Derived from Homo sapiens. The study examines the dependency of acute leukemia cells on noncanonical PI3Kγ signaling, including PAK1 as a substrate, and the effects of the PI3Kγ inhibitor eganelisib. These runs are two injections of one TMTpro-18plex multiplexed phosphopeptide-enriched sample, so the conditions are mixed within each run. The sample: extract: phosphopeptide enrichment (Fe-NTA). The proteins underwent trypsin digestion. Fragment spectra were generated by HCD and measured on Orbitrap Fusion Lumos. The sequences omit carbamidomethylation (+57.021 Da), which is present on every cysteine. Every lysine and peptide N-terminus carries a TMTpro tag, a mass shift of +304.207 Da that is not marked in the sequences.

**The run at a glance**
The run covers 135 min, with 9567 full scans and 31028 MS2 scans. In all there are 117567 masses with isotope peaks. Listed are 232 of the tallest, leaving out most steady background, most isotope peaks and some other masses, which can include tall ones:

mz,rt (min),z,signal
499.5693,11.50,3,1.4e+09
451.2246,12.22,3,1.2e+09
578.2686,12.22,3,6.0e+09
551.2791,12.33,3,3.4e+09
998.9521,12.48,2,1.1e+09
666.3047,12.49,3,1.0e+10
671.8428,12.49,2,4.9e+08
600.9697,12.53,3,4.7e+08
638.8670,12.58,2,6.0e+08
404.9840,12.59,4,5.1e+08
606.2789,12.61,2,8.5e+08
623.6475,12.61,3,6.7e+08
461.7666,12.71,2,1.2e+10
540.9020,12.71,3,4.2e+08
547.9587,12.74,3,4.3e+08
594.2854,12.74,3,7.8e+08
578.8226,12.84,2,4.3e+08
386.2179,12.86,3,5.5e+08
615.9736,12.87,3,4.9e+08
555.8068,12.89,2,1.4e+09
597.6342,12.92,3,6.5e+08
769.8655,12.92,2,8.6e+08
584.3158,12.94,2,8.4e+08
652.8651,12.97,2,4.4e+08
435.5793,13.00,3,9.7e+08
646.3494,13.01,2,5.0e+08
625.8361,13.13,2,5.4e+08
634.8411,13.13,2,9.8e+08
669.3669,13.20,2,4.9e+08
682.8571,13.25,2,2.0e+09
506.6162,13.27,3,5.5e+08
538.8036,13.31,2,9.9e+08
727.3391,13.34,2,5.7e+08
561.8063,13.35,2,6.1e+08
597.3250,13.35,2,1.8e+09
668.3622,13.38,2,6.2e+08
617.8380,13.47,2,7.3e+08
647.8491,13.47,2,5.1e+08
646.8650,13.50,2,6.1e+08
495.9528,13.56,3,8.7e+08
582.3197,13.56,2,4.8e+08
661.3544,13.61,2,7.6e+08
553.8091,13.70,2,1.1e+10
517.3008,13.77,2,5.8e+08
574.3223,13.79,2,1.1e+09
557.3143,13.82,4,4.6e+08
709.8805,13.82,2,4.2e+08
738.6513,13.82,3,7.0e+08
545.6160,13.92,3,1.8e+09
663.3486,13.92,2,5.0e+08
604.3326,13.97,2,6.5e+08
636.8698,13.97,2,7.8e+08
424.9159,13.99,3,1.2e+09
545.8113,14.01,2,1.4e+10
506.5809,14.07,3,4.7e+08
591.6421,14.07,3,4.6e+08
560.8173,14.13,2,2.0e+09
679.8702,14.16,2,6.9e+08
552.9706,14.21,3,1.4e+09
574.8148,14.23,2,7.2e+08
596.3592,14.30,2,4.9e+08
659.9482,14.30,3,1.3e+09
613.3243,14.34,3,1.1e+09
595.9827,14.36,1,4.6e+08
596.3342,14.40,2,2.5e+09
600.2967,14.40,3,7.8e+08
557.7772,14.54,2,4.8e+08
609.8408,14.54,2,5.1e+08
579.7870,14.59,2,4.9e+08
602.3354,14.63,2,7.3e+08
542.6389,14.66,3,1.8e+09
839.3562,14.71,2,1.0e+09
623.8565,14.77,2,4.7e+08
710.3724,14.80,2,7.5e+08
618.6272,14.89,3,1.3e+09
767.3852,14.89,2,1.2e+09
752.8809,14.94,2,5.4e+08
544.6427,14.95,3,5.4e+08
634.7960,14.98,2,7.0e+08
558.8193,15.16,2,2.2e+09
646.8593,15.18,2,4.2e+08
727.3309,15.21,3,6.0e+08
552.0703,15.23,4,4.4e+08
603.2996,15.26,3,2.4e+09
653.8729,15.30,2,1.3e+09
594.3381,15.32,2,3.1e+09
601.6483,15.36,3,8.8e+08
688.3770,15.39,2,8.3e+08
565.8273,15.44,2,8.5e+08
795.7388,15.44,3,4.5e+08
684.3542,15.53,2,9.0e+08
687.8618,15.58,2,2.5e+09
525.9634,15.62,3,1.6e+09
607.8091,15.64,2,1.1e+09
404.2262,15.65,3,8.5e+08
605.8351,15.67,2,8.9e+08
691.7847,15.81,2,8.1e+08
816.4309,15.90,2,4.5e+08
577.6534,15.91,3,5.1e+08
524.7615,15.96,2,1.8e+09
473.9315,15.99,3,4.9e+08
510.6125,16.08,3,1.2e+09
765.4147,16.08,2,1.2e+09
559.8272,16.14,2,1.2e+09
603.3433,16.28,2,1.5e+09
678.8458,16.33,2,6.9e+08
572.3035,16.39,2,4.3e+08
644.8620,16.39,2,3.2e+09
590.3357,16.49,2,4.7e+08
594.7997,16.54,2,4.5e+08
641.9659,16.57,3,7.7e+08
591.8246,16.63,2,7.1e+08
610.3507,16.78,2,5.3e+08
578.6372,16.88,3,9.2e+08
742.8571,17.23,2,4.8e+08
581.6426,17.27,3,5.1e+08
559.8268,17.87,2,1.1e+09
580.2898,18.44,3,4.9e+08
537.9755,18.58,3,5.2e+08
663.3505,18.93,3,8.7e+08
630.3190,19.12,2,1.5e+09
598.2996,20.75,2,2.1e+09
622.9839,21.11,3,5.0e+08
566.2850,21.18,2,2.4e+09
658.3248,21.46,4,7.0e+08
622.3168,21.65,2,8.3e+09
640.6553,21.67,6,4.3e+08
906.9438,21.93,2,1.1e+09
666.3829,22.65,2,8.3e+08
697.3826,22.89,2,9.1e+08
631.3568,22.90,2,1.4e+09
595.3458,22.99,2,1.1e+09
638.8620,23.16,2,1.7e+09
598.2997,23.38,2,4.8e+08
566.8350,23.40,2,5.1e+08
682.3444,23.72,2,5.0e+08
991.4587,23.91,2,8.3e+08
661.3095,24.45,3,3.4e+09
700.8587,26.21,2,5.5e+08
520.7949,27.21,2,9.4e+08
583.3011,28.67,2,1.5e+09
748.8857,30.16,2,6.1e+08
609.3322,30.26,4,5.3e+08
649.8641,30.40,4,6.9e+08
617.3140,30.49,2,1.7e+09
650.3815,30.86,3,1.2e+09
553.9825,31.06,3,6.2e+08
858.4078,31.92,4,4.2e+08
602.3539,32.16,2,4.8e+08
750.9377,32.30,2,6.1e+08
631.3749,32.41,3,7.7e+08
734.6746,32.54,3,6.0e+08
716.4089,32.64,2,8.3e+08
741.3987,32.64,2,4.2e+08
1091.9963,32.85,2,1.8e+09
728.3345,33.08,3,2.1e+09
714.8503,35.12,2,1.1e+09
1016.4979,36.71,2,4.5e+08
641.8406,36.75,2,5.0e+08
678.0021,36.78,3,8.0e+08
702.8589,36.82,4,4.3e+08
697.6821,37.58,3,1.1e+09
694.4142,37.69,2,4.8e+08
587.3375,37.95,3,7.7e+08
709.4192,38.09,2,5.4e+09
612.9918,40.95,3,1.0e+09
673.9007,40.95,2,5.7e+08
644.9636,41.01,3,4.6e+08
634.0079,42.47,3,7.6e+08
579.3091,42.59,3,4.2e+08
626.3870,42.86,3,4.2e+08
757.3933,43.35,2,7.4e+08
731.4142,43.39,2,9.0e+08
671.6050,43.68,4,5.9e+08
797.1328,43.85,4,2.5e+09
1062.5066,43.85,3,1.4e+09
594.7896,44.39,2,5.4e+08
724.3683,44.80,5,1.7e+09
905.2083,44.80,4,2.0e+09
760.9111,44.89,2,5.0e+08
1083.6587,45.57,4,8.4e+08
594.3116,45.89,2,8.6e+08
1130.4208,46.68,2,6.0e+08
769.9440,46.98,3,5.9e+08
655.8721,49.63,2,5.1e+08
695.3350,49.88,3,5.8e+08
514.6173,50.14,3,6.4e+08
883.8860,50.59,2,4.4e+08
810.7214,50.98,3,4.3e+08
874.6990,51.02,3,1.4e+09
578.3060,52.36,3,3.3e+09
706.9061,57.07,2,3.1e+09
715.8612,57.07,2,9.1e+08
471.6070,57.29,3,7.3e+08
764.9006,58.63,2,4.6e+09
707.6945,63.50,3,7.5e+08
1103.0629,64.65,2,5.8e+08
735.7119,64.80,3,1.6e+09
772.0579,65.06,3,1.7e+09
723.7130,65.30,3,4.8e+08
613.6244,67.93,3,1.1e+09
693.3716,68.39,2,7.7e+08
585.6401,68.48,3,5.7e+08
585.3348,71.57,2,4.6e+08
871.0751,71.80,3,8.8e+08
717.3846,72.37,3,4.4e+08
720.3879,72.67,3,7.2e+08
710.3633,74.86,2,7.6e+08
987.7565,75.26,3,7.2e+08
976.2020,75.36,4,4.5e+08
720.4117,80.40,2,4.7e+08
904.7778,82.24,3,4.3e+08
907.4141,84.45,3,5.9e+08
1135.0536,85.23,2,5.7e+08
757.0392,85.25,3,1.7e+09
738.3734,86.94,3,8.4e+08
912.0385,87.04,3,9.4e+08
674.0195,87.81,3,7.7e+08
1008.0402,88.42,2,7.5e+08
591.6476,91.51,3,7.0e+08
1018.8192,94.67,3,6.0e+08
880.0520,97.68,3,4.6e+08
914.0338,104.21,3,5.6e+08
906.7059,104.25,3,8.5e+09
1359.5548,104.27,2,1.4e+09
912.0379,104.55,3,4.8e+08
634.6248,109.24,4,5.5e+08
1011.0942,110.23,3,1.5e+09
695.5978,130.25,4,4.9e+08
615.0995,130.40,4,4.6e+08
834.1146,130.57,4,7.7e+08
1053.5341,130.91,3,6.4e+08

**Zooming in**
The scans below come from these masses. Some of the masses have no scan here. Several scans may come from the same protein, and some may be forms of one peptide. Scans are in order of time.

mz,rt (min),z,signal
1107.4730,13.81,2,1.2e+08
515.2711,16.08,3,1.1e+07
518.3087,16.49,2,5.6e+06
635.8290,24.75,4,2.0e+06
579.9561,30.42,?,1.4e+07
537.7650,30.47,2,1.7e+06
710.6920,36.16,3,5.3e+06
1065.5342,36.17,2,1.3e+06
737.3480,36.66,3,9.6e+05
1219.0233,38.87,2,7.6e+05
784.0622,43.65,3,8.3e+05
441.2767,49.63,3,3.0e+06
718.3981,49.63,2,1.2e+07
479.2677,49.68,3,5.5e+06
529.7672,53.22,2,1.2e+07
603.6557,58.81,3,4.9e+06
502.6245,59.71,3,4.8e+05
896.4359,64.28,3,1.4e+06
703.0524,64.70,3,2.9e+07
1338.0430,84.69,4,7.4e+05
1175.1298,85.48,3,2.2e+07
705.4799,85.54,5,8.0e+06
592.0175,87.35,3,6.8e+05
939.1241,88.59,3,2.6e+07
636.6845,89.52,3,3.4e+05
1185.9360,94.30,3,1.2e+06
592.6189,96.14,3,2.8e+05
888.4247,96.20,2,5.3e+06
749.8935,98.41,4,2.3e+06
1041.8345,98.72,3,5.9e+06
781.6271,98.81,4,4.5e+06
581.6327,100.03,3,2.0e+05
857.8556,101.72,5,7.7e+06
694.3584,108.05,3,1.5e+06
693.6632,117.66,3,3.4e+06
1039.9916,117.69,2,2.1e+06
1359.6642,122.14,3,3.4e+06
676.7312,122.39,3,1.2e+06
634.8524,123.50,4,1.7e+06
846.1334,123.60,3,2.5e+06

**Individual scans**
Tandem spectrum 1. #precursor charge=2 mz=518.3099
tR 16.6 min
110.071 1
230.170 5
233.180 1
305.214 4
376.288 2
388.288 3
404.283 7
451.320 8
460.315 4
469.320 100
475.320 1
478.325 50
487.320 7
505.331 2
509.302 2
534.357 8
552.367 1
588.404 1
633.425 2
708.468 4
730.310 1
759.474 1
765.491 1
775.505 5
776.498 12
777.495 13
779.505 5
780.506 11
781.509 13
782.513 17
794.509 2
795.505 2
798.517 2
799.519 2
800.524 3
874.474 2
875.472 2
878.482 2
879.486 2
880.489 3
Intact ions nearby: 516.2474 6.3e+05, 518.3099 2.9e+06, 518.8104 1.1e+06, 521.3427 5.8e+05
Candidates, best first: no confident match

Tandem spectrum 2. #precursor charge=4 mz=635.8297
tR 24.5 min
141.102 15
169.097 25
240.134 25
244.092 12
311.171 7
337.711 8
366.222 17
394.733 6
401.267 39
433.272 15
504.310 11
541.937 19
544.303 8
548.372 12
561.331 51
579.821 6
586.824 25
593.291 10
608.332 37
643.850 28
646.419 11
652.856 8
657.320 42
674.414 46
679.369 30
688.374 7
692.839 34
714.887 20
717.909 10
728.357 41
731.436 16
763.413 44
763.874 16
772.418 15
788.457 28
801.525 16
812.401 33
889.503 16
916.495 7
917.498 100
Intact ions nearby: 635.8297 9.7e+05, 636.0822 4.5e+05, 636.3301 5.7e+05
Candidates, best first:
#1 QAGIGGEPAAAGAGCS[Phospho]PRPK (confidence 99%)
Fragment assignments: 141.102: int PA-CO, 169.097: int PA, 240.134: int PAA, 244.092: int GGE, 311.171: int PAAA, 401.267: y_4 2+, 433.272: b_1, 504.310: b_2, 541.937: y_13 3+, 544.303: b_3-NH3, 548.372: y_2, 561.331: b_3, 579.821: y_8-H3PO4 2+, 593.291: y_7 2+, 608.332: y_9-H3PO4 2+, 643.850: y_10-H3PO4 2+, 646.419: a_4, 657.320: y_9 2+, 674.414: b_4, 679.369: y_11-H3PO4 2+, 692.839: y_10 2+, 714.887: y_12-H3PO4 2+, 728.357: y_11 2+, 731.436: b_5, 763.413: y_13-H3PO4 2+, 763.874: y_12 2+, 788.457: b_6, 801.525: y_4, 812.401: y_13 2+, 889.503: a_7, 917.498: b_7

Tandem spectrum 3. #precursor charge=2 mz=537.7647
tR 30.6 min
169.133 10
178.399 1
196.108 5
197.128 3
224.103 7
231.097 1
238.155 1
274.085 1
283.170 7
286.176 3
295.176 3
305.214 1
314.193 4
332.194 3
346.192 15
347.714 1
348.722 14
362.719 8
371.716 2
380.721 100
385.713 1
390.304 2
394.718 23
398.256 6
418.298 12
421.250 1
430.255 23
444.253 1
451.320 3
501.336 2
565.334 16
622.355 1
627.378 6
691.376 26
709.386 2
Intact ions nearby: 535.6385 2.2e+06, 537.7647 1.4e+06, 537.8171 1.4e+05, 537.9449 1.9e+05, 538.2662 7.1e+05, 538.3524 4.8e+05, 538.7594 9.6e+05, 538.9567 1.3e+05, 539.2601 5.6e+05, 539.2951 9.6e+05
Candidates, best first:
#1 LM[Oxidation]GS[Phospho]PVA (confidence 99%)
Fragment assignments: 286.176: y_3, 305.214: tag ion, 390.304: a_1, 418.298: b_1, 501.336: b_2-CH4SO, 565.334: b_2, 622.355: b_3, 691.376: b_4-H3PO4

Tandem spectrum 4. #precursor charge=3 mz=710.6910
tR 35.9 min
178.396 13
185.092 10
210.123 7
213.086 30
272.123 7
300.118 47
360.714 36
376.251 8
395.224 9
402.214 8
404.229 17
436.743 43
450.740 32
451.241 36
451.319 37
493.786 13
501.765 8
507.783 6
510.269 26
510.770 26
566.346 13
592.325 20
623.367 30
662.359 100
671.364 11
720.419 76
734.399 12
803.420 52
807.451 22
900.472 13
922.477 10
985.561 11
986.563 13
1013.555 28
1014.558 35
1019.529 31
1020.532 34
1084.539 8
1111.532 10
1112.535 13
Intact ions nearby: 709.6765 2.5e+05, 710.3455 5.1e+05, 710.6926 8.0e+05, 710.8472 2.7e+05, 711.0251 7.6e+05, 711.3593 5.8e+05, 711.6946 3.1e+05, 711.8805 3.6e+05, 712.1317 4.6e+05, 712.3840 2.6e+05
Candidates, best first:
#1 ASEAAS[Phospho]PLPDSPGDK (confidence 99%)
Fragment assignments: 185.092: int SP, 213.086: int PD, 272.123: int EAA, 300.118: int PDS, 360.714: y_4 2+, 376.251: b_1, 395.224: y_5-H2O 2+, 404.229: y_5 2+, 451.319: y_1, 510.269: y_7 2+, 510.770: y_7 2+ isotope, 566.346: y_2, 592.325: b_3, 623.367: y_3, 720.419: y_4, 734.399: b_5, 803.420: b_6-H3PO4, 807.451: y_5, 900.472: b_7-H3PO4, 922.477: y_6, 1013.555: b_8-H3PO4, 1014.558: b_8-H3PO4 isotope, 1019.529: y_7, 1020.532: y_7 isotope, 1111.532: b_8, 1112.535: b_8 isotope

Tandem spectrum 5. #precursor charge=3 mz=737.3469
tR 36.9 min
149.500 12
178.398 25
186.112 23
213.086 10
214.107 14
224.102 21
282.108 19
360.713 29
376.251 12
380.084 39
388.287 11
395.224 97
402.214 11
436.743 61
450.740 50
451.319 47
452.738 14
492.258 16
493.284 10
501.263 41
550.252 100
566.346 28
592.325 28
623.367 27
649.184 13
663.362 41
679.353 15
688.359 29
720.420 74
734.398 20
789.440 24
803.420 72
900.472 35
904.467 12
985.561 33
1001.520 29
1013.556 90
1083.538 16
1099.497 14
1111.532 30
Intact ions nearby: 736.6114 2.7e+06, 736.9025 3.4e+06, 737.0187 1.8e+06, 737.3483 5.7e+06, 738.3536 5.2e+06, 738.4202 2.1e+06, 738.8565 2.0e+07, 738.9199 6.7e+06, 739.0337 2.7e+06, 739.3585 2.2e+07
Against scan 4, the neutral mass is about 79.97 Da heavier. Recurring here: scan 4's b_3, b_5, b_8, y_1, y_2, y_3, y_4 and y_4 2+. Moved by the same mass, divided by the ion's charge: scan 4's y_7 to 1099.497, y_7 2+ to 550.252.
Candidates, best first:
#1 ASEAAS[Phospho]PLPDS[Phospho]PGDK (confidence 99%)
Fragment assignments: 213.086: int PD, 360.713: y_4 2+, 376.251: b_1, 380.084: int PDS[Phospho], 395.224: y_5-H3PO4 2+, 451.319: y_1, 452.738: y_6-H3PO4 2+, 501.263: y_7-H3PO4 2+, 550.252: y_7 2+, 566.346: y_2, 592.325: b_3, 623.367: y_3, 649.184: int PDS[Phospho]PGD, 663.362: b_4, 720.420: y_4, 734.398: b_5, 789.440: y_5-H3PO4, 803.420: b_6-H3PO4, 900.472: b_7-H3PO4, 904.467: y_6-H3PO4, 1001.520: y_7-H3PO4, 1013.556: b_8-H3PO4, 1083.538: a_8, 1099.497: y_7, 1111.532: b_8

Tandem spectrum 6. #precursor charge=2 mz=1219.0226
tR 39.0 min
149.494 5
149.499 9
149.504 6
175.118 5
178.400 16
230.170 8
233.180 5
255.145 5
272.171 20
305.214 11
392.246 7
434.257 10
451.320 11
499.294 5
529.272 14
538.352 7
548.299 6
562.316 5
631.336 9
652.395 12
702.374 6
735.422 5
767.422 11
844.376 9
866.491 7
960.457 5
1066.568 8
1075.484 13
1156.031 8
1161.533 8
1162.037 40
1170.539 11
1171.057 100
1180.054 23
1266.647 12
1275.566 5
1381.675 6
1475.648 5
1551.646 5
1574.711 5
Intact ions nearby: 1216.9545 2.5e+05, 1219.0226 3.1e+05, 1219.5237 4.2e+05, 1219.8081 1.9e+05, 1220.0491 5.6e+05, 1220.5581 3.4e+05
Candidates, best first:
#1 SSS[Phospho]EITLSECDAEDAGEPR (confidence 45%)
#2 SS[Phospho]SEITLSECDAEDAGEPR (confidence 25%)
#3 SSSEIT[Phospho]LSECDAEDAGEPR (confidence 10%)
#4 SSSEITLS[Phospho]ECDAEDAGEPR (confidence 10%)
Fragment assignments under the best match: 175.118: y_1, 255.145: y_2-NH3, 272.171: y_2, 305.214: tag ion, 392.246: b_1, 529.272: y_5, 548.299: b_3-H3PO4, 844.376: y_8

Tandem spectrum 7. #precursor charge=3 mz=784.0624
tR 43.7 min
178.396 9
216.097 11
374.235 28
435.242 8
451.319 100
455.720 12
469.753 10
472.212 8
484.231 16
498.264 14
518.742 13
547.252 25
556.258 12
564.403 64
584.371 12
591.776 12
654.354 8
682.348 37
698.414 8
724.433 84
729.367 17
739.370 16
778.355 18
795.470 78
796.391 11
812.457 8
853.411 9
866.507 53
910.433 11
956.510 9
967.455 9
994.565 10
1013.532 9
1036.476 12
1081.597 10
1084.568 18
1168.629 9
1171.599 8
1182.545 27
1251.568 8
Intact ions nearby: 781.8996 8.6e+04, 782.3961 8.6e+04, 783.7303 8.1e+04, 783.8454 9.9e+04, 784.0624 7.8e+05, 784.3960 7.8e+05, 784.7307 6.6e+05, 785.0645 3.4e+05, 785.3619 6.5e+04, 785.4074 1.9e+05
Candidates, best first:
#1 S[Phospho]PLGGGGGSGASSQAACLK (confidence 99%)
Fragment assignments: 216.097: int SQ, 451.319: y_1, 472.212: b_1, 564.403: y_2, 584.371: b_3-H3PO4, 654.354: a_3, 682.348: b_3, 698.414: b_5-H3PO4, 724.433: y_3, 739.370: b_4, 795.470: y_4, 796.391: b_5, 812.457: b_7-H3PO4, 853.411: b_6, 866.507: y_5, 910.433: b_7, 956.510: b_9-H3PO4, 967.455: b_8, 994.565: y_6, 1013.532: b_10-H3PO4, 1036.476: b_9-H2O, 1081.597: y_7, 1084.568: b_11-H3PO4, 1168.629: y_8, 1171.599: b_12-H3PO4, 1182.545: b_11, 1251.568: b_12-H2O

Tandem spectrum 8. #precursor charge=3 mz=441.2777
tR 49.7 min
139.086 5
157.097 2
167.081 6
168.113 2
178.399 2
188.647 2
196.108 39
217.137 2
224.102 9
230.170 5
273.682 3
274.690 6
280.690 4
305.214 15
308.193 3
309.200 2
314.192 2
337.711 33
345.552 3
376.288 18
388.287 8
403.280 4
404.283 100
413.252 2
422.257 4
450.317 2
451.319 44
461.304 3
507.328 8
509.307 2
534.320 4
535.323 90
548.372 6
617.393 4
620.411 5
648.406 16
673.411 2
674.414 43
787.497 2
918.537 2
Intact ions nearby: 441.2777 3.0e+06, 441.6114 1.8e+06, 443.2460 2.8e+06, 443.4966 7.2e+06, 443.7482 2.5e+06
Candidates, best first:
#1 VMIGS[Dehydrated]PK (confidence 90%)
Fragment assignments: 139.086: int S[Dehydrated]P-CO, 167.081: int S[Dehydrated]P, 224.102: int GS[Dehydrated]P, 274.690: y_2 2+, 305.214: tag ion, 309.200: y_3 2+, 337.711: y_4 2+, 376.288: a_1, 404.283: b_1, 451.319: y_1, 507.328: a_2, 535.323: b_2, 548.372: y_2, 617.393: y_3, 620.411: a_3, 648.406: b_3, 674.414: y_4, 787.497: y_5, 918.537: y_6

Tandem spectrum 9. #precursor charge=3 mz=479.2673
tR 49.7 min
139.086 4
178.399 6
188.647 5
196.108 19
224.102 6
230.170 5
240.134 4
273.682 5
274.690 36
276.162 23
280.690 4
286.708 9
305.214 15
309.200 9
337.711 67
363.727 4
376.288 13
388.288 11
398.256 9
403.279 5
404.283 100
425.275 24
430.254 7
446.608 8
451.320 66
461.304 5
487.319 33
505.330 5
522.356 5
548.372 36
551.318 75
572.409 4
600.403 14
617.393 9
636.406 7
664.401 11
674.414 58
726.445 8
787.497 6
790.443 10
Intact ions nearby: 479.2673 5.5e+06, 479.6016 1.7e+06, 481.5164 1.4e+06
Relative to scan 8, this peptide measures about 113.97 Da heavier. Recurring here: that scan's b_1, y_1, y_2 and y_2 2+.
Candidates, best first:
#1 VM[Oxidation]IGS[Phospho]PK (confidence 99%)
Fragment assignments: 274.690: y_2 2+, 305.214: tag ion, 309.200: y_3-H3PO4 2+, 337.711: y_4-H3PO4 2+, 376.288: a_1, 404.283: b_1, 446.608: prec-H3PO4 3+, 451.320: y_1, 487.319: b_2-CH4SO, 548.372: y_2, 551.318: b_2, 600.403: b_3-CH4SO, 617.393: y_3-H3PO4, 636.406: a_3, 664.401: b_3, 674.414: y_4-H3PO4, 787.497: y_5-H3PO4, 790.443: b_5-H3PO4

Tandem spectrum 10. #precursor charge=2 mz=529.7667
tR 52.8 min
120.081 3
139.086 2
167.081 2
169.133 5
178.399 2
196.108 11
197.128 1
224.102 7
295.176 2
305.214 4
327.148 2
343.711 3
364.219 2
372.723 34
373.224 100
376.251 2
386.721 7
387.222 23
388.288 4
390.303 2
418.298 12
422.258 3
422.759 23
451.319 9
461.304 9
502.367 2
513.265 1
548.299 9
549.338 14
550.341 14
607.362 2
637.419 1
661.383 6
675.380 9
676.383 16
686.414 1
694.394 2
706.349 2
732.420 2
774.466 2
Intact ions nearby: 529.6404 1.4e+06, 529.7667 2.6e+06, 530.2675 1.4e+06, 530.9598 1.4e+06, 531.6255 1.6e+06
Candidates, best first:
#1 LMGS[Phospho]PVA (confidence 90%)
Fragment assignments: 305.214: tag ion, 390.303: a_1, 418.298: b_1, 549.338: b_2, 675.380: b_4-H3PO4

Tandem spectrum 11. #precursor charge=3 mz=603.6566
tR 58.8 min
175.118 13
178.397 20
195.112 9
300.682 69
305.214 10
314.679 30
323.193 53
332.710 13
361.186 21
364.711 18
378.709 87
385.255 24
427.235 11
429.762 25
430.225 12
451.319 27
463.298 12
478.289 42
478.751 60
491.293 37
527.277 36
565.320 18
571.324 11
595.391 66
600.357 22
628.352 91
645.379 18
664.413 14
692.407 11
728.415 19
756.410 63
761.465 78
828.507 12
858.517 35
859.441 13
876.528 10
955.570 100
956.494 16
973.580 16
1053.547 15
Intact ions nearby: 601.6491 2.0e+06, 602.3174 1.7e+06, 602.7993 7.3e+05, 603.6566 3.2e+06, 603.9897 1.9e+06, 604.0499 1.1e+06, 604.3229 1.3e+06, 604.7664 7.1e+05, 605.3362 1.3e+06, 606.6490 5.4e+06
Candidates, best first:
#1 WHQPPPS[Phospho]PLPLR (confidence 99%)
Fragment assignments: 175.118: y_1, 195.112: int PP, 305.214: tag ion, 314.679: b_2 2+, 332.710: y_6-H3PO4 2+, 378.709: b_3 2+, 385.255: y_3, 427.235: b_4 2+, 429.762: y_8-H3PO4 2+, 430.225: y_7 2+, 463.298: a_1, 478.289: y_9-H3PO4 2+, 478.751: y_8 2+, 491.293: b_1, 527.277: y_9 2+, 595.391: y_5, 600.357: a_2, 628.352: b_2, 664.413: y_6-H3PO4, 728.415: a_3, 756.410: b_3, 761.465: y_7-H3PO4, 858.517: y_8-H3PO4, 859.441: y_7, 955.570: y_9-H3PO4, 956.494: y_8, 1053.547: y_9

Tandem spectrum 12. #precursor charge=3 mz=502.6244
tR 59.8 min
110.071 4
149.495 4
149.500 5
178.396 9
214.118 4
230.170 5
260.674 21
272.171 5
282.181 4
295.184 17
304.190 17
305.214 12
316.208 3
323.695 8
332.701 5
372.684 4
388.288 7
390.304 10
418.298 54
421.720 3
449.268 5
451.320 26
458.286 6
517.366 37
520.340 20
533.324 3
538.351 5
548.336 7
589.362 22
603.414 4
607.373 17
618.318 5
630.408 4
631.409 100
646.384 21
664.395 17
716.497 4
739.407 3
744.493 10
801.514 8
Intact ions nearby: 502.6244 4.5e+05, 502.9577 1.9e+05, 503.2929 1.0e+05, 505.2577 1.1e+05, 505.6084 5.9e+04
Candidates, best first:
#1 IVNLGSS[Phospho]K (confidence 95%)
Fragment assignments: 214.118: int VN, 260.674: y_2-H3PO4 2+, 304.190: y_3-H3PO4 2+, 305.214: tag ion, 332.701: y_4-H3PO4 2+, 372.684: y_4-H2O 2+, 390.304: a_1, 418.298: b_1, 451.320: y_1, 517.366: b_2, 520.340: y_2-H3PO4, 603.414: a_3, 607.373: y_3-H3PO4, 618.318: y_2, 631.409: b_3, 664.395: y_4-H3PO4, 716.497: a_4, 744.493: b_4, 801.514: b_5

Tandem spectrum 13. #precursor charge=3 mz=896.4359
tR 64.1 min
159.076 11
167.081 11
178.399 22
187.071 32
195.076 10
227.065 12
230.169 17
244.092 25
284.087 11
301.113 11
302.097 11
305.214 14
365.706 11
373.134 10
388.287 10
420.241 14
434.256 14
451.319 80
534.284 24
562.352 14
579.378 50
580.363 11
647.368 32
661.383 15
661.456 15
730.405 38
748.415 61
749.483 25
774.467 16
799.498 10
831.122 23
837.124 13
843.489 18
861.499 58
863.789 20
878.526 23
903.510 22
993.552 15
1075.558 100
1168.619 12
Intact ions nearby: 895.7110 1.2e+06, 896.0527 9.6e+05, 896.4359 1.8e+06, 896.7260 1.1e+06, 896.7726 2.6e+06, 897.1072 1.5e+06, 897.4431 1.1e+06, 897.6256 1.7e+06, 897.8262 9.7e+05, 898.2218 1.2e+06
Candidates, best first:
#1 ELGGLEGDPS[Phospho]PEEDEGIQK (confidence 99%)
Fragment assignments: 159.076: int EG-CO, 187.071: int EG, 284.087: int EGD-H2O, 302.097: int EGD, 305.214: tag ion, 434.256: b_1, 451.319: y_1, 562.352: y_2-NH3, 579.378: y_2, 661.383: b_4, 749.483: y_4, 774.467: b_5, 861.499: y_5-NH3, 878.526: y_5, 903.510: b_6, 993.552: y_6, 1075.558: b_8

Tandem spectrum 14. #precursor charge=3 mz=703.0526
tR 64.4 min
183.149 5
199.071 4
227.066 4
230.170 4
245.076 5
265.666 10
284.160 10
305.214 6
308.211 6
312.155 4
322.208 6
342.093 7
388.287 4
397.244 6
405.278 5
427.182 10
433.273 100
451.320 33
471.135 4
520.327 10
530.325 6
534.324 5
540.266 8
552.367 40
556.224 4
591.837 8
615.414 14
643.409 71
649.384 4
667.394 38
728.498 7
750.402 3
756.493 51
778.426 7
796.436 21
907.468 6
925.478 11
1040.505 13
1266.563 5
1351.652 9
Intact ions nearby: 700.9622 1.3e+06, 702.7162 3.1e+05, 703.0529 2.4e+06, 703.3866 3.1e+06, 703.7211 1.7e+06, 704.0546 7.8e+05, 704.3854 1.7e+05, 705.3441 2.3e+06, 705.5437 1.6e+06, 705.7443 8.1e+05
Candidates, best first:
#1 QPLLLS[Dehydrated]EDEEDTK (confidence 80%)
#2 QPLLLSE[Dehydrated]DEEDTK (confidence 5%)
Fragment assignments under the best match: 199.071: int S[Dehydrated]E, 227.066: int ED-H2O, 245.076: int ED, 305.214: tag ion, 312.155: int LS[Dehydrated]E, 405.278: a_1, 427.182: int LS[Dehydrated]ED, 433.273: b_1, 451.320: y_1, 530.325: b_2, 552.367: y_2, 615.414: a_3, 643.409: b_3, 649.384: y_3-H2O, 667.394: y_3, 728.498: a_4, 756.493: b_4, 778.426: y_4-H2O, 796.436: y_4, 907.468: y_5-H2O, 925.478: y_5, 1040.505: y_6, 1351.652: y_9

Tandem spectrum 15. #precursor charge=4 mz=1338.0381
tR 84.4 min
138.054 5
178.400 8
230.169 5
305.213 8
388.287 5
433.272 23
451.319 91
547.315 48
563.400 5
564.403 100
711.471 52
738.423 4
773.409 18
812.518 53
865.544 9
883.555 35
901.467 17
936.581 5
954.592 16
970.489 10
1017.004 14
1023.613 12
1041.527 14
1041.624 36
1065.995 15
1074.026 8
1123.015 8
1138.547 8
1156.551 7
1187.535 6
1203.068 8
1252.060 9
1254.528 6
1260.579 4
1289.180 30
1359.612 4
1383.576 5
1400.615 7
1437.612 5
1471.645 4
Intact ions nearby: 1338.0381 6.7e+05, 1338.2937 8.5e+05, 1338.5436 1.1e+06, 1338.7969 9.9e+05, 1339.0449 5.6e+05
Candidates, best first:
#1 QNPEQS[Phospho]ADEDAEKNEEDS[Phospho]EGS[Phospho]S[Phospho]DEDEDEDGVSAATFLK (confidence 85%)
#2 QNPEQS[Phospho]ADEDAEKNEEDSEGS[Phospho]S[Phospho]DEDEDEDGVS[Phospho]AATFLK (confidence 5%)
Fragment assignments under the best match: 305.213: tag ion, 433.272: b_1, 451.319: y_1, 547.315: b_2, 564.403: y_2, 711.471: y_3, 773.409: b_4, 812.518: y_4, 865.544: y_5-H2O, 883.555: y_5, 901.467: b_5, 936.581: y_6-H2O, 954.592: y_6, 970.489: b_6-H3PO4, 1017.004: b_13-H3PO4 2+, 1023.613: y_7-H2O, 1041.527: b_7-H3PO4, 1041.624: y_7, 1065.995: b_13 2+, 1074.026: b_14-H3PO4 2+, 1123.015: b_14 2+, 1138.547: b_15-H3PO4 2+, 1156.551: b_8-H3PO4, 1187.535: b_15 2+, 1203.068: b_16-H3PO4 2+, 1252.060: b_16 2+, 1254.528: b_8, 1260.579: b_17-H3PO4 2+, 1383.576: b_9, 1400.615: b_10-H3PO4

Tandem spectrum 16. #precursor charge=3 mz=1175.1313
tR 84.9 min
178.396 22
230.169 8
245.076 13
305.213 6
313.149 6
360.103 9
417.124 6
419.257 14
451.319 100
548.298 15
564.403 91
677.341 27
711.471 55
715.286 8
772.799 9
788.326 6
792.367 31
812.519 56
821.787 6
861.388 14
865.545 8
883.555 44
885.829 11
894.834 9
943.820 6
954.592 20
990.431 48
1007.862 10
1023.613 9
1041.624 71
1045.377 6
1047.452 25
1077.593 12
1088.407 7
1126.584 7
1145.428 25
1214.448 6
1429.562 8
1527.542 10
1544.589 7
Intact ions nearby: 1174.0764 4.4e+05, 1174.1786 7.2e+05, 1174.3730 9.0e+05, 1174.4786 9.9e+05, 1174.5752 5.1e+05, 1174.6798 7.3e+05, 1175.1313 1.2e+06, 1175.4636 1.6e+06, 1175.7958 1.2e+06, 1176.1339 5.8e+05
Against scan 15, this peptide measures about 1825.75 Da lighter. The peaks in common include that scan's y_1, y_2, y_3, y_4, y_5, y_6 and y_7.
Candidates, best first:
#1 NEEDS[Phospho]EGS[Phospho]S[Phospho]DEDEDEDGVSAATFLK (confidence 90%)
#2 NEEDS[Phospho]EGS[Phospho]SDEDEDEDGVS[Phospho]AATFLK (confidence 5%)
Fragment assignments under the best match: 245.076: int ED, 305.213: tag ion, 360.103: int DED, 417.124: int DEDG, 419.257: b_1, 451.319: y_1, 548.298: b_2, 564.403: y_2, 677.341: b_3, 711.471: y_3, 792.367: b_4, 812.519: y_4, 861.388: b_5-H3PO4, 865.545: y_5-H2O, 883.555: y_5, 954.592: y_6, 990.431: b_6-H3PO4, 1023.613: y_7-H2O, 1041.624: y_7, 1047.452: b_7-H3PO4, 1088.407: b_6, 1145.428: b_7, 1214.448: b_8-H3PO4

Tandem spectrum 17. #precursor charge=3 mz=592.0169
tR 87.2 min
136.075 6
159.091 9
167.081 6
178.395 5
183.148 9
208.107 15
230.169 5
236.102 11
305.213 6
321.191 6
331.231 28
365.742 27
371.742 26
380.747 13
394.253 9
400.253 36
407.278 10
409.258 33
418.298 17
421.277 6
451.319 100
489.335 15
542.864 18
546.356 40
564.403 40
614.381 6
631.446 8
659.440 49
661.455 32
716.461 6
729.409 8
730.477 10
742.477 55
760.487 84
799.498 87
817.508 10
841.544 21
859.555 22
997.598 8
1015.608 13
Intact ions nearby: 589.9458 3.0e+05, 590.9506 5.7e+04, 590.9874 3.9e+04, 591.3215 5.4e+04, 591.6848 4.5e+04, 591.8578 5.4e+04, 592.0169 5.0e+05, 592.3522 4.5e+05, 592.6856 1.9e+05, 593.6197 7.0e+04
Candidates, best first:
#1 LAGLTVSS[Phospho]PLK (confidence 98%)
Fragment assignments: 305.213: tag ion, 331.231: y_3 2+, 365.742: y_4-H3PO4 2+, 409.258: y_5-H3PO4 2+, 418.298: b_1, 451.319: y_1, 489.335: b_2, 546.356: b_3, 564.403: y_2, 631.446: a_4, 659.440: b_4, 661.455: y_3, 730.477: y_4-H3PO4, 742.477: b_5-H2O, 760.487: b_5, 817.508: y_5-H3PO4, 841.544: b_6-H2O, 859.555: b_6, 1015.608: b_8-H3PO4

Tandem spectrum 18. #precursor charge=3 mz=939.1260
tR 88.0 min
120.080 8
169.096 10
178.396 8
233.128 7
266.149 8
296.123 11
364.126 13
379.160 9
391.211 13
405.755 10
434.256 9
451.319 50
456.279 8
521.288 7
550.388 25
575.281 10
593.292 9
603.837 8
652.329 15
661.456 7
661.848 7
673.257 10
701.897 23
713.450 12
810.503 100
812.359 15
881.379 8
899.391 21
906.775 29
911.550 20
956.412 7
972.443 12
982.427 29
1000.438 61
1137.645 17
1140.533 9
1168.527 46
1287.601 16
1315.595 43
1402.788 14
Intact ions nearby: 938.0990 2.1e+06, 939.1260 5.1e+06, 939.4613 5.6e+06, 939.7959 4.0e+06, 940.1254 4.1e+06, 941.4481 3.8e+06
Candidates, best first:
#1 ESMCSTPAFPVS[Phospho]PETPYVK (confidence 99%)
Fragment assignments: 120.080: immonium F, 169.096: int PA, 364.126: int PVS[Phospho], 405.755: y_4 2+, 434.256: b_1, 451.319: y_1, 456.279: y_5 2+, 521.288: b_2, 550.388: y_2, 603.837: y_8-H3PO4 2+, 652.329: b_3, 701.897: y_10-H3PO4 2+, 713.450: y_3, 810.503: y_4, 812.359: b_4, 881.379: b_5-H2O, 899.391: b_5, 911.550: y_5, 972.443: a_6, 982.427: b_6-H2O, 1000.438: b_6, 1137.645: y_7, 1140.533: a_8, 1168.527: b_8, 1287.601: a_9, 1315.595: b_9, 1402.788: y_10-H3PO4

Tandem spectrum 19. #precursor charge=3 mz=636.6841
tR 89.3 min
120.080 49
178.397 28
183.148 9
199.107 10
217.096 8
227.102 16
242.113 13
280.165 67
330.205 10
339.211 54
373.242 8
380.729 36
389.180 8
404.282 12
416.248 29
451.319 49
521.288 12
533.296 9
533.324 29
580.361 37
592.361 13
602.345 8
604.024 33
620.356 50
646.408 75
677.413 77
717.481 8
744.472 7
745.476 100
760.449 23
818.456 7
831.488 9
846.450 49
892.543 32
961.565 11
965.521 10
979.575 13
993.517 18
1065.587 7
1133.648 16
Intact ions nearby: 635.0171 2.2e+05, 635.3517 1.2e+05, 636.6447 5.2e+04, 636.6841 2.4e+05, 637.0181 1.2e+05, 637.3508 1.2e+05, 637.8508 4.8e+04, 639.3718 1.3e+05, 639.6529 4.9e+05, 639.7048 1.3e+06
Candidates, best first:
#1 VELVFSAT[Phospho]PEK (confidence 99%)
Fragment assignments: 120.080: immonium F, 199.107: int PE-CO, 227.102: int PE, 330.205: y_3-H2O 2+, 339.211: y_3 2+, 380.729: y_4-H3PO4 2+, 404.282: b_1, 416.248: y_5-H3PO4 2+, 451.319: y_1, 533.296: y_7-H3PO4 2+, 533.324: b_2, 580.361: y_2, 604.024: prec-H3PO4 3+, 646.408: b_3, 677.413: y_3, 717.481: a_4, 745.476: b_4, 760.449: y_4-H3PO4, 831.488: y_5-H3PO4, 892.543: b_5, 961.565: b_6-H2O, 979.575: b_6, 1065.587: y_7-H3PO4, 1133.648: b_8-H3PO4

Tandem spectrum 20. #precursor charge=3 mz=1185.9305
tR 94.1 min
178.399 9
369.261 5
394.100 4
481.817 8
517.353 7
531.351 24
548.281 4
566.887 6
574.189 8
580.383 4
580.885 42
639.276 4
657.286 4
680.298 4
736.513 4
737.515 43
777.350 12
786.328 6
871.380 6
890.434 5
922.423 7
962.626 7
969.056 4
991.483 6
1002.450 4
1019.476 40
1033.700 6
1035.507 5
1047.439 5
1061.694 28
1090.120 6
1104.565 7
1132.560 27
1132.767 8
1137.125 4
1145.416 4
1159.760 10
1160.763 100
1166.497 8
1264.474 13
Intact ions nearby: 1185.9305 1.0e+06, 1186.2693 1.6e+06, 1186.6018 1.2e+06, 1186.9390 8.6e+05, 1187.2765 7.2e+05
Candidates, best first:
#1 KPQVVPPPQQNDLEIPES[Phospho]PTYENFT (confidence 90%)
Fragment assignments: 369.261: b_1 2+, 394.100: int PES[Phospho], 481.817: b_3 2+, 531.351: b_4 2+, 548.281: int PPPQQ, 580.885: b_5 2+, 680.298: int PPQQND, 737.515: b_1, 871.380: y_7, 962.626: b_3, 969.056: b_12 2+, 1033.700: a_4, 1061.694: b_4, 1090.120: b_14 2+, 1132.767: a_5, 1160.763: b_5, 1166.497: y_10-H3PO4, 1264.474: y_10

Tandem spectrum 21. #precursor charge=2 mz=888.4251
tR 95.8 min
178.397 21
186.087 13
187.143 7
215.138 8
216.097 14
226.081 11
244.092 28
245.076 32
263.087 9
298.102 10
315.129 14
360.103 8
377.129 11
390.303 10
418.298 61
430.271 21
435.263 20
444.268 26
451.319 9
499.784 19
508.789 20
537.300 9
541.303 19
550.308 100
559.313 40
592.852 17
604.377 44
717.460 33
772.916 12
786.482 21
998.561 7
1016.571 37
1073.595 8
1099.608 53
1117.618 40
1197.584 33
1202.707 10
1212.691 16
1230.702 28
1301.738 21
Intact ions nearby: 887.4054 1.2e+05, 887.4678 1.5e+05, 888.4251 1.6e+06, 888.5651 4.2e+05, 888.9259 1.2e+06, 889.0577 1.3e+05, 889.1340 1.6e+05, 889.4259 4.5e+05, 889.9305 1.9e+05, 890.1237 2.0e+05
Candidates, best first:
#1 IWLS[Phospho]TETLANED (confidence 90%)
#2 IWLST[Phospho]ETLANED (confidence 10%)
Fragment assignments under the best match: 186.087: int AN, 187.143: int TL-CO, 215.138: int TL, 216.097: int NE-CO, 226.081: int NE-H2O, 244.092: int NE, 245.076: y_2-H2O, 263.087: y_2, 315.129: int ANE, 360.103: y_3-NH3, 377.129: y_3, 390.303: a_1, 418.298: b_1, 604.377: b_2, 717.460: b_3, 786.482: b_4-H3PO4, 1016.571: b_6-H3PO4, 1117.618: b_7-H3PO4, 1197.584: b_7-H2O, 1230.702: b_8-H3PO4, 1301.738: b_9-H3PO4

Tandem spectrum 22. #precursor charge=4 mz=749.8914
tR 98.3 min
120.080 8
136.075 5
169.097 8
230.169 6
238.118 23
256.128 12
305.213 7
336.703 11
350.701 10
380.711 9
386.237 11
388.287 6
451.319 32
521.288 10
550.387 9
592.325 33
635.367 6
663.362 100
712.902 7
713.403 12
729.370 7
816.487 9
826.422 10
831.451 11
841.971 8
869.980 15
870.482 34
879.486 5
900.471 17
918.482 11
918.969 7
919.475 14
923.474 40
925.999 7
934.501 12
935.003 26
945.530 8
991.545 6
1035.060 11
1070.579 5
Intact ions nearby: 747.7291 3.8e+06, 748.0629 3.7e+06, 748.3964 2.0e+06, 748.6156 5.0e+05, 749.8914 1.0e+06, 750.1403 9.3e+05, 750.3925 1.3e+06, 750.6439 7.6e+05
Candidates, best first:
#1 SEAAPASLEGGSLKS[Phospho]PPPFFYR (confidence 95%)
Fragment assignments: 120.080: immonium F, 136.075: immonium Y, 169.097: int AP, 238.118: int PAS-H2O, 256.128: int PAS, 305.213: tag ion, 521.288: b_2, 592.325: b_3, 635.367: a_4, 663.362: b_4, 712.902: y_9-H3PO4 2+, 729.370: y_5, 826.422: y_6, 831.451: b_6, 869.980: y_13-H3PO4 2+, 900.471: b_7-H2O, 918.482: b_7, 918.969: y_13 2+, 919.475: y_13 2+ isotope, 923.474: y_7, 934.501: y_14-H3PO4 2+, 935.003: y_14-H3PO4 2+ isotope, 945.530: b_14-NH3 2+

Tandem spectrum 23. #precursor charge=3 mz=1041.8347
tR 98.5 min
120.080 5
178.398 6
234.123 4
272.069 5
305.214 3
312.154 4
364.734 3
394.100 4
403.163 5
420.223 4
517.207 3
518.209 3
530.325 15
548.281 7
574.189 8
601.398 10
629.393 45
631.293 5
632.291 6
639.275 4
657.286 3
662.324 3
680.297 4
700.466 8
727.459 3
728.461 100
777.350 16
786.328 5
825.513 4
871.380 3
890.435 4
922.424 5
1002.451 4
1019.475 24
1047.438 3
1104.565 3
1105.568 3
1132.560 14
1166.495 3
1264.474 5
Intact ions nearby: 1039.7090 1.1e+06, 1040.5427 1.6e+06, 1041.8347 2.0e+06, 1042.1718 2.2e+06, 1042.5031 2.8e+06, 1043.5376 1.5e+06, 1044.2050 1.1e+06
Compared with scan 20, this peptide measures about 432.29 Da lighter. The peaks in common include scan 20's y_7 and y_10. Moved by the same mass: scan 20's b_4 to 629.393 (b_3 here), b_5 to 728.461 (b_4 here).
Candidates, best first:
#1 PQVVPPPQQNDLEIPES[Phospho]PTYENFT (confidence 90%)
Fragment assignments: 120.080: immonium F, 305.214: tag ion, 394.100: int PES[Phospho], 420.223: int PPPQ, 530.325: b_2, 548.281: int PPPQQ, 601.398: a_3, 629.393: b_3, 662.324: int PPPQQN, 680.297: int PPQQND, 700.466: a_4, 728.461: b_4, 825.513: b_5, 871.380: y_7, 1166.495: y_10-H3PO4, 1264.474: y_10

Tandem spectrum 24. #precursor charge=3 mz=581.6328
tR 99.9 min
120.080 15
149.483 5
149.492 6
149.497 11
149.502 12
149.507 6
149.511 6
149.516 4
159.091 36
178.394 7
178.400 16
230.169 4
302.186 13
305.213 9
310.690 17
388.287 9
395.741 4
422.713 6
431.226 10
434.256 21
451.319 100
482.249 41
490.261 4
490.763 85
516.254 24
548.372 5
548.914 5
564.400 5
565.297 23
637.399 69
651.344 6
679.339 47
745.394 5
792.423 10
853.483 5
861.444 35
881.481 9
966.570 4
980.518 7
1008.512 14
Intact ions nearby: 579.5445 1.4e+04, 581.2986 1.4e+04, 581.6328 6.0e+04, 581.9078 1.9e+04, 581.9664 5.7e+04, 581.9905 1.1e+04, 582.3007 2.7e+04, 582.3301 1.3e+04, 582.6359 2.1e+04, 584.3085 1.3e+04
Candidates, best first:
#1 EMNIS[Phospho]FWK (confidence 99%)
Fragment assignments: 120.080: immonium F, 159.091: immonium W, 305.213: tag ion, 310.690: y_2-NH3 2+, 434.256: b_1, 451.319: y_1, 565.297: b_2, 637.399: y_2, 651.344: a_3, 679.339: b_3, 792.423: b_4, 853.483: y_4-H3PO4, 861.444: b_5-H3PO4, 966.570: y_5-H3PO4, 1008.512: b_6-H3PO4

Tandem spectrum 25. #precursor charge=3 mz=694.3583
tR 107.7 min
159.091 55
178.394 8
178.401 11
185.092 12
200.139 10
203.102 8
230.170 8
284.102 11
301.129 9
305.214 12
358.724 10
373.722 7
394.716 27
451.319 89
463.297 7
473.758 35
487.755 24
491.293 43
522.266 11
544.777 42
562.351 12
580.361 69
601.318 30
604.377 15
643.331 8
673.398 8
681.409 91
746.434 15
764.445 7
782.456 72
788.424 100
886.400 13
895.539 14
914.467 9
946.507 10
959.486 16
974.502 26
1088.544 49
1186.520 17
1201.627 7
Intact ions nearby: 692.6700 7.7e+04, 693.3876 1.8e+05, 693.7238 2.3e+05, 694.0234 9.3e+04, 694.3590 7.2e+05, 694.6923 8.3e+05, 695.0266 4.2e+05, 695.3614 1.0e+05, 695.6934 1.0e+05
Candidates, best first:
#1 WIS[Phospho]DWNLTTEK (confidence 99%)
Fragment assignments: 159.091: immonium W, 185.092: int TT-H2O, 203.102: int TT, 301.129: int WN, 305.214: tag ion, 451.319: y_1, 463.297: a_1, 491.293: b_1, 562.351: y_2-H2O, 580.361: y_2, 604.377: b_2, 673.398: b_3-H3PO4, 681.409: y_3, 764.445: y_4-H2O, 782.456: y_4, 788.424: b_4-H3PO4, 886.400: b_4, 895.539: y_5, 974.502: b_5-H3PO4, 1088.544: b_6-H3PO4, 1186.520: b_6, 1201.627: b_7-H3PO4

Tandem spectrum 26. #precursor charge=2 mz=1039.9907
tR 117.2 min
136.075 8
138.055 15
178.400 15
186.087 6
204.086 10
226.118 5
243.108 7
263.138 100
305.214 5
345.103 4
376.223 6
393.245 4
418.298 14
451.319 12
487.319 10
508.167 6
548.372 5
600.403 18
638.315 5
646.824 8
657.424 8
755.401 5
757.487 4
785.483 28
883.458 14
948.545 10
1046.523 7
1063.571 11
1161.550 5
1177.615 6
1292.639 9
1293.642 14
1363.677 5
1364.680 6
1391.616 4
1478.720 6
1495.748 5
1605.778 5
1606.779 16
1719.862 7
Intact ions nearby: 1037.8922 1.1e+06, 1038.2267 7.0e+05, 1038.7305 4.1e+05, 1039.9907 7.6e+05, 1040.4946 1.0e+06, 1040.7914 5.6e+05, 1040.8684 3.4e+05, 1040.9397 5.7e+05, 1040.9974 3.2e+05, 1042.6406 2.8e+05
Candidates, best first:
#1 LS[Phospho]LGQYDNDAGGQLPF (confidence 99%)
Fragment assignments: 136.075: immonium Y, 186.087: int GQ, 243.108: int GGQ, 263.138: y_2, 305.214: tag ion, 345.103: int DND, 376.223: y_3, 418.298: b_1, 487.319: b_2-H3PO4, 508.167: int YDND, 600.403: b_3-H3PO4, 657.424: b_4-H3PO4, 755.401: b_4, 785.483: b_5-H3PO4, 883.458: b_5, 948.545: b_6-H3PO4, 1046.523: b_6, 1063.571: b_7-H3PO4, 1161.550: b_7, 1177.615: b_8-H3PO4, 1292.639: b_9-H3PO4, 1363.677: b_10-H3PO4, 1364.680: b_10-H3PO4 isotope, 1605.778: b_13-H3PO4

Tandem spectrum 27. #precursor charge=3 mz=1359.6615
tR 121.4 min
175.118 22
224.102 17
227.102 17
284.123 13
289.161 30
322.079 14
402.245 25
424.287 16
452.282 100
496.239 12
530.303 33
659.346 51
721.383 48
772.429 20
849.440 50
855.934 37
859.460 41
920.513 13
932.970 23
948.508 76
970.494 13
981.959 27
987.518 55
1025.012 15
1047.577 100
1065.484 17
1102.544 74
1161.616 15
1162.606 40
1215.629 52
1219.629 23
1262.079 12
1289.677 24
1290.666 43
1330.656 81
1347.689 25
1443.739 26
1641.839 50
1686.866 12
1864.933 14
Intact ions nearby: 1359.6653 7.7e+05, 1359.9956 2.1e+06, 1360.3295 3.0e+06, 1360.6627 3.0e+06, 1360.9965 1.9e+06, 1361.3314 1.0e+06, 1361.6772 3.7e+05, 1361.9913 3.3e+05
Candidates, best first:
#1 FPGDQVVNGAGPELSTGPSPGS[Phospho]PTLDIDQSIEQLNR (confidence 98%)
Fragment assignments: 175.118: y_1, 227.102: int PE, 284.123: int GPE, 289.161: y_2, 322.079: int PGS[Phospho], 402.245: y_3, 424.287: a_1, 452.282: b_1, 530.303: y_4, 659.346: y_5, 721.383: b_4, 772.429: y_6, 849.440: b_5, 855.934: y_15-H3PO4 2+, 859.460: y_7, 920.513: a_6, 932.970: y_17-H3PO4 2+, 948.508: b_6, 970.494: y_8-NH3, 981.959: y_17 2+, 987.518: y_8, 1025.012: y_19-H3PO4 2+, 1047.577: b_7, 1065.484: y_19-NH3 2+, 1102.544: y_9, 1161.616: b_8, 1215.629: y_10, 1289.677: b_10, 1330.656: y_11, 1443.739: b_12, 1641.839: y_14, 1864.933: y_17-H3PO4

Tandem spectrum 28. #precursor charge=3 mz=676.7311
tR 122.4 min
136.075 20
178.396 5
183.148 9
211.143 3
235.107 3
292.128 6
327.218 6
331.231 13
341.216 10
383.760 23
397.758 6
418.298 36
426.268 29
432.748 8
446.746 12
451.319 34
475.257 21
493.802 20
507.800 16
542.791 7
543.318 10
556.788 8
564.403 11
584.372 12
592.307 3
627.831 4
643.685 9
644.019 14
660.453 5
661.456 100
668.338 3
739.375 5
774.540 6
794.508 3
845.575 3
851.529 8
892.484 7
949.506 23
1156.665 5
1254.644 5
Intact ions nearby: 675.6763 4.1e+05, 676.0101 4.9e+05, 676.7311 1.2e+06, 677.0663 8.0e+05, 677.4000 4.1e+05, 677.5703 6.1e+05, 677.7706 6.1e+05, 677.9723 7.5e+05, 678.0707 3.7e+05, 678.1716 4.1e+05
Candidates, best first:
#1 IPS[Phospho]PLGYAAIPIK (confidence 99%)
Fragment assignments: 136.075: immonium Y, 183.148: int PL-CO, 211.143: int PL, 235.107: int YA, 292.128: int GYA, 331.231: y_3 2+, 418.298: b_1, 451.319: y_1, 564.403: y_2, 584.372: b_3-H3PO4, 661.456: y_3, 774.540: y_4, 794.508: b_5-H3PO4, 845.575: y_5, 851.529: b_6-H3PO4, 892.484: b_5, 949.506: b_6, 1156.665: b_9-H3PO4, 1254.644: b_9

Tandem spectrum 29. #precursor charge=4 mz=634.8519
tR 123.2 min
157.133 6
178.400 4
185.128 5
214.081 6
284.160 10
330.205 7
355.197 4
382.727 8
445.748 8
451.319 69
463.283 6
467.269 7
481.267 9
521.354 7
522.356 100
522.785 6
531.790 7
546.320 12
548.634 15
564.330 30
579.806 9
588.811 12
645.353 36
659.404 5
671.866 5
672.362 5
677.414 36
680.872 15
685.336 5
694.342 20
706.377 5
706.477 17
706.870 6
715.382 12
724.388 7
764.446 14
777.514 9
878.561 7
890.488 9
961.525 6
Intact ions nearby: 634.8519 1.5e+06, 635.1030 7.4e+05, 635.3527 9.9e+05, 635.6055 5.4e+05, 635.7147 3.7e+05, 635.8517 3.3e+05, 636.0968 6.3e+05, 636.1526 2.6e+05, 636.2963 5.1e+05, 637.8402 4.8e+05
Candidates, best first:
#1 SATLSGS[Phospho]ATNLASLTAALAK (confidence 98%)
Fragment assignments: 157.133: int LA-CO, 185.128: int LA, 451.319: y_1, 463.283: b_2, 522.356: y_2, 546.320: b_3-H2O, 564.330: b_3, 659.404: b_4-H2O, 677.414: b_4, 706.477: y_4, 764.446: b_5, 777.514: y_5, 878.561: y_6, 890.488: b_7-H3PO4, 961.525: b_8-H3PO4

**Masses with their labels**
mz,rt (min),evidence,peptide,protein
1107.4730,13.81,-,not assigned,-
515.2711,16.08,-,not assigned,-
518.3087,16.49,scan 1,not assigned,-
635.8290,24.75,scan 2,QAGIGGEPAAAGAGCS[Phospho]PRPK,MSL1
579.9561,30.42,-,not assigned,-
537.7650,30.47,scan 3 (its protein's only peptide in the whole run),LM[Oxidation]GS[Phospho]PVA,RSRC1 (rests on one peptide)
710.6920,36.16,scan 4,ASEAAS[Phospho]PLPDSPGDK,TNS3
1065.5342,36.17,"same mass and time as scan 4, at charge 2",ASEAAS[Phospho]PLPDSPGDK,TNS3
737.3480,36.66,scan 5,ASEAAS[Phospho]PLPDS[Phospho]PGDK,TNS3
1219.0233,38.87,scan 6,SSS[Phospho]EITLSECDAEDAGEPR (site uncertain),SIPA1L3
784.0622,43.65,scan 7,S[Phospho]PLGGGGGSGASSQAACLK,MSL1
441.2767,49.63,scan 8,VMIGS[Dehydrated]PK,TNS3
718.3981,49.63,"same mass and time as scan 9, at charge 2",VM[Oxidation]IGS[Phospho]PK,TNS3
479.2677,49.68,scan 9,VM[Oxidation]IGS[Phospho]PK,TNS3
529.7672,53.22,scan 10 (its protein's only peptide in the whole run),LMGS[Phospho]PVA,RSRC1 (rests on one peptide)
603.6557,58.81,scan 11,WHQPPPS[Phospho]PLPLR,MSL1
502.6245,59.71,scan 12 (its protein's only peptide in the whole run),IVNLGSS[Phospho]K,PHF5A (rests on one peptide)
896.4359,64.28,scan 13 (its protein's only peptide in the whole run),ELGGLEGDPS[Phospho]PEEDEGIQK,CNPY3 (rests on one peptide)
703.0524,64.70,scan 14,QPLLLS[Dehydrated]EDEEDTK (site uncertain),EIF3C (or a close relative)
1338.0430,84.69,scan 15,QNPEQS[Phospho]ADEDAEKNEEDS[Phospho]EGS[Phospho]S[Phospho]DEDEDEDGVSAATFLK (site uncertain),EIF3C (or a close relative)
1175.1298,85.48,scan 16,NEEDS[Phospho]EGS[Phospho]S[Phospho]DEDEDEDGVSAATFLK (site uncertain),EIF3C (or a close relative)
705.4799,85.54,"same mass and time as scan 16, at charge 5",NEEDS[Phospho]EGS[Phospho]S[Phospho]DEDEDEDGVSAATFLK (site uncertain),EIF3C (or a close relative)
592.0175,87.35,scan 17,LAGLTVSS[Phospho]PLK,SSH1
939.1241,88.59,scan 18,ESMCSTPAFPVS[Phospho]PETPYVK,TNS3
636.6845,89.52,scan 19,VELVFSAT[Phospho]PEK,TNS3
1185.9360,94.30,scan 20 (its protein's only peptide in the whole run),KPQVVPPPQQNDLEIPES[Phospho]PTYENFT,LY9 (rests on one peptide)
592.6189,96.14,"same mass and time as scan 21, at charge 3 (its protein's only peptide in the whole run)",IWLS[Phospho]TETLANED (site uncertain),MTMR10 (rests on one peptide)
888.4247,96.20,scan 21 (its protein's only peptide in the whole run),IWLS[Phospho]TETLANED (site uncertain),MTMR10 (rests on one peptide)
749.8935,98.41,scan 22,SEAAPASLEGGSLKS[Phospho]PPPFFYR,SSH1
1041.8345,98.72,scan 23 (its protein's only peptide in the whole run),PQVVPPPQQNDLEIPES[Phospho]PTYENFT,LY9 (rests on one peptide)
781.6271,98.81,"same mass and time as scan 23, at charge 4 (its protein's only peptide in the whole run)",PQVVPPPQQNDLEIPES[Phospho]PTYENFT,LY9 (rests on one peptide)
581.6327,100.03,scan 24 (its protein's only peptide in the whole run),EMNIS[Phospho]FWK,CKAP2L (rests on one peptide)
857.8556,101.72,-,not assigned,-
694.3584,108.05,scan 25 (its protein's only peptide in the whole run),WIS[Phospho]DWNLTTEK,EIF3M (rests on one peptide)
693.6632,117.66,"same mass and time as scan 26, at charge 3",LS[Phospho]LGQYDNDAGGQLPF,TNS3
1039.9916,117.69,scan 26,LS[Phospho]LGQYDNDAGGQLPF,TNS3
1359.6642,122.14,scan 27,FPGDQVVNGAGPELSTGPSPGS[Phospho]PTLDIDQSIEQLNR,TNS3
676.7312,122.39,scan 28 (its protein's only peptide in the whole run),IPS[Phospho]PLGYAAIPIK,RRP7A (rests on one peptide)
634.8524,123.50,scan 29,SATLSGS[Phospho]ATNLASLTAALAK,KIF13B
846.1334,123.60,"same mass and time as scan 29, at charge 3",SATLSGS[Phospho]ATNLASLTAALAK,KIF13B

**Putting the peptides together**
- Scans 2, 7 and 11: 3 peptides of Male-specific lethal 1 homolog (MSL1, Q68DK7). These scans cover residues 111-130, 205-223 and 436-447 of its 614 residues.
- Scans 4, 5, 8, 9, 18, 19, 26 and 27: 6 peptides of Tensin-3 (TNS3, Q68CZ2). These scans cover residues 294-304, 669-704, 775-790, 839-857, 1144-1158 and 1437-1443 of its 1445 residues.
- Scans 14, 15 and 16: 3 peptides of Eukaryotic translation initiation factor 3 subunit C (EIF3C, Q99613). These scans cover residues 34-46 and 161-198 of its 913 residues. Each could also come from a close relative.
- Scans 17 and 22: 2 peptides of Protein phosphatase Slingshot homolog 1 (SSH1, Q8WYL5). These scans cover residues 883-904 and 964-974 of its 1049 residues.
- Scans 20 and 23: 2 peptides of T-lymphocyte surface antigen Ly-9 (LY9, Q9HBG7). These scans cover residues 631-655 of its 655 residues.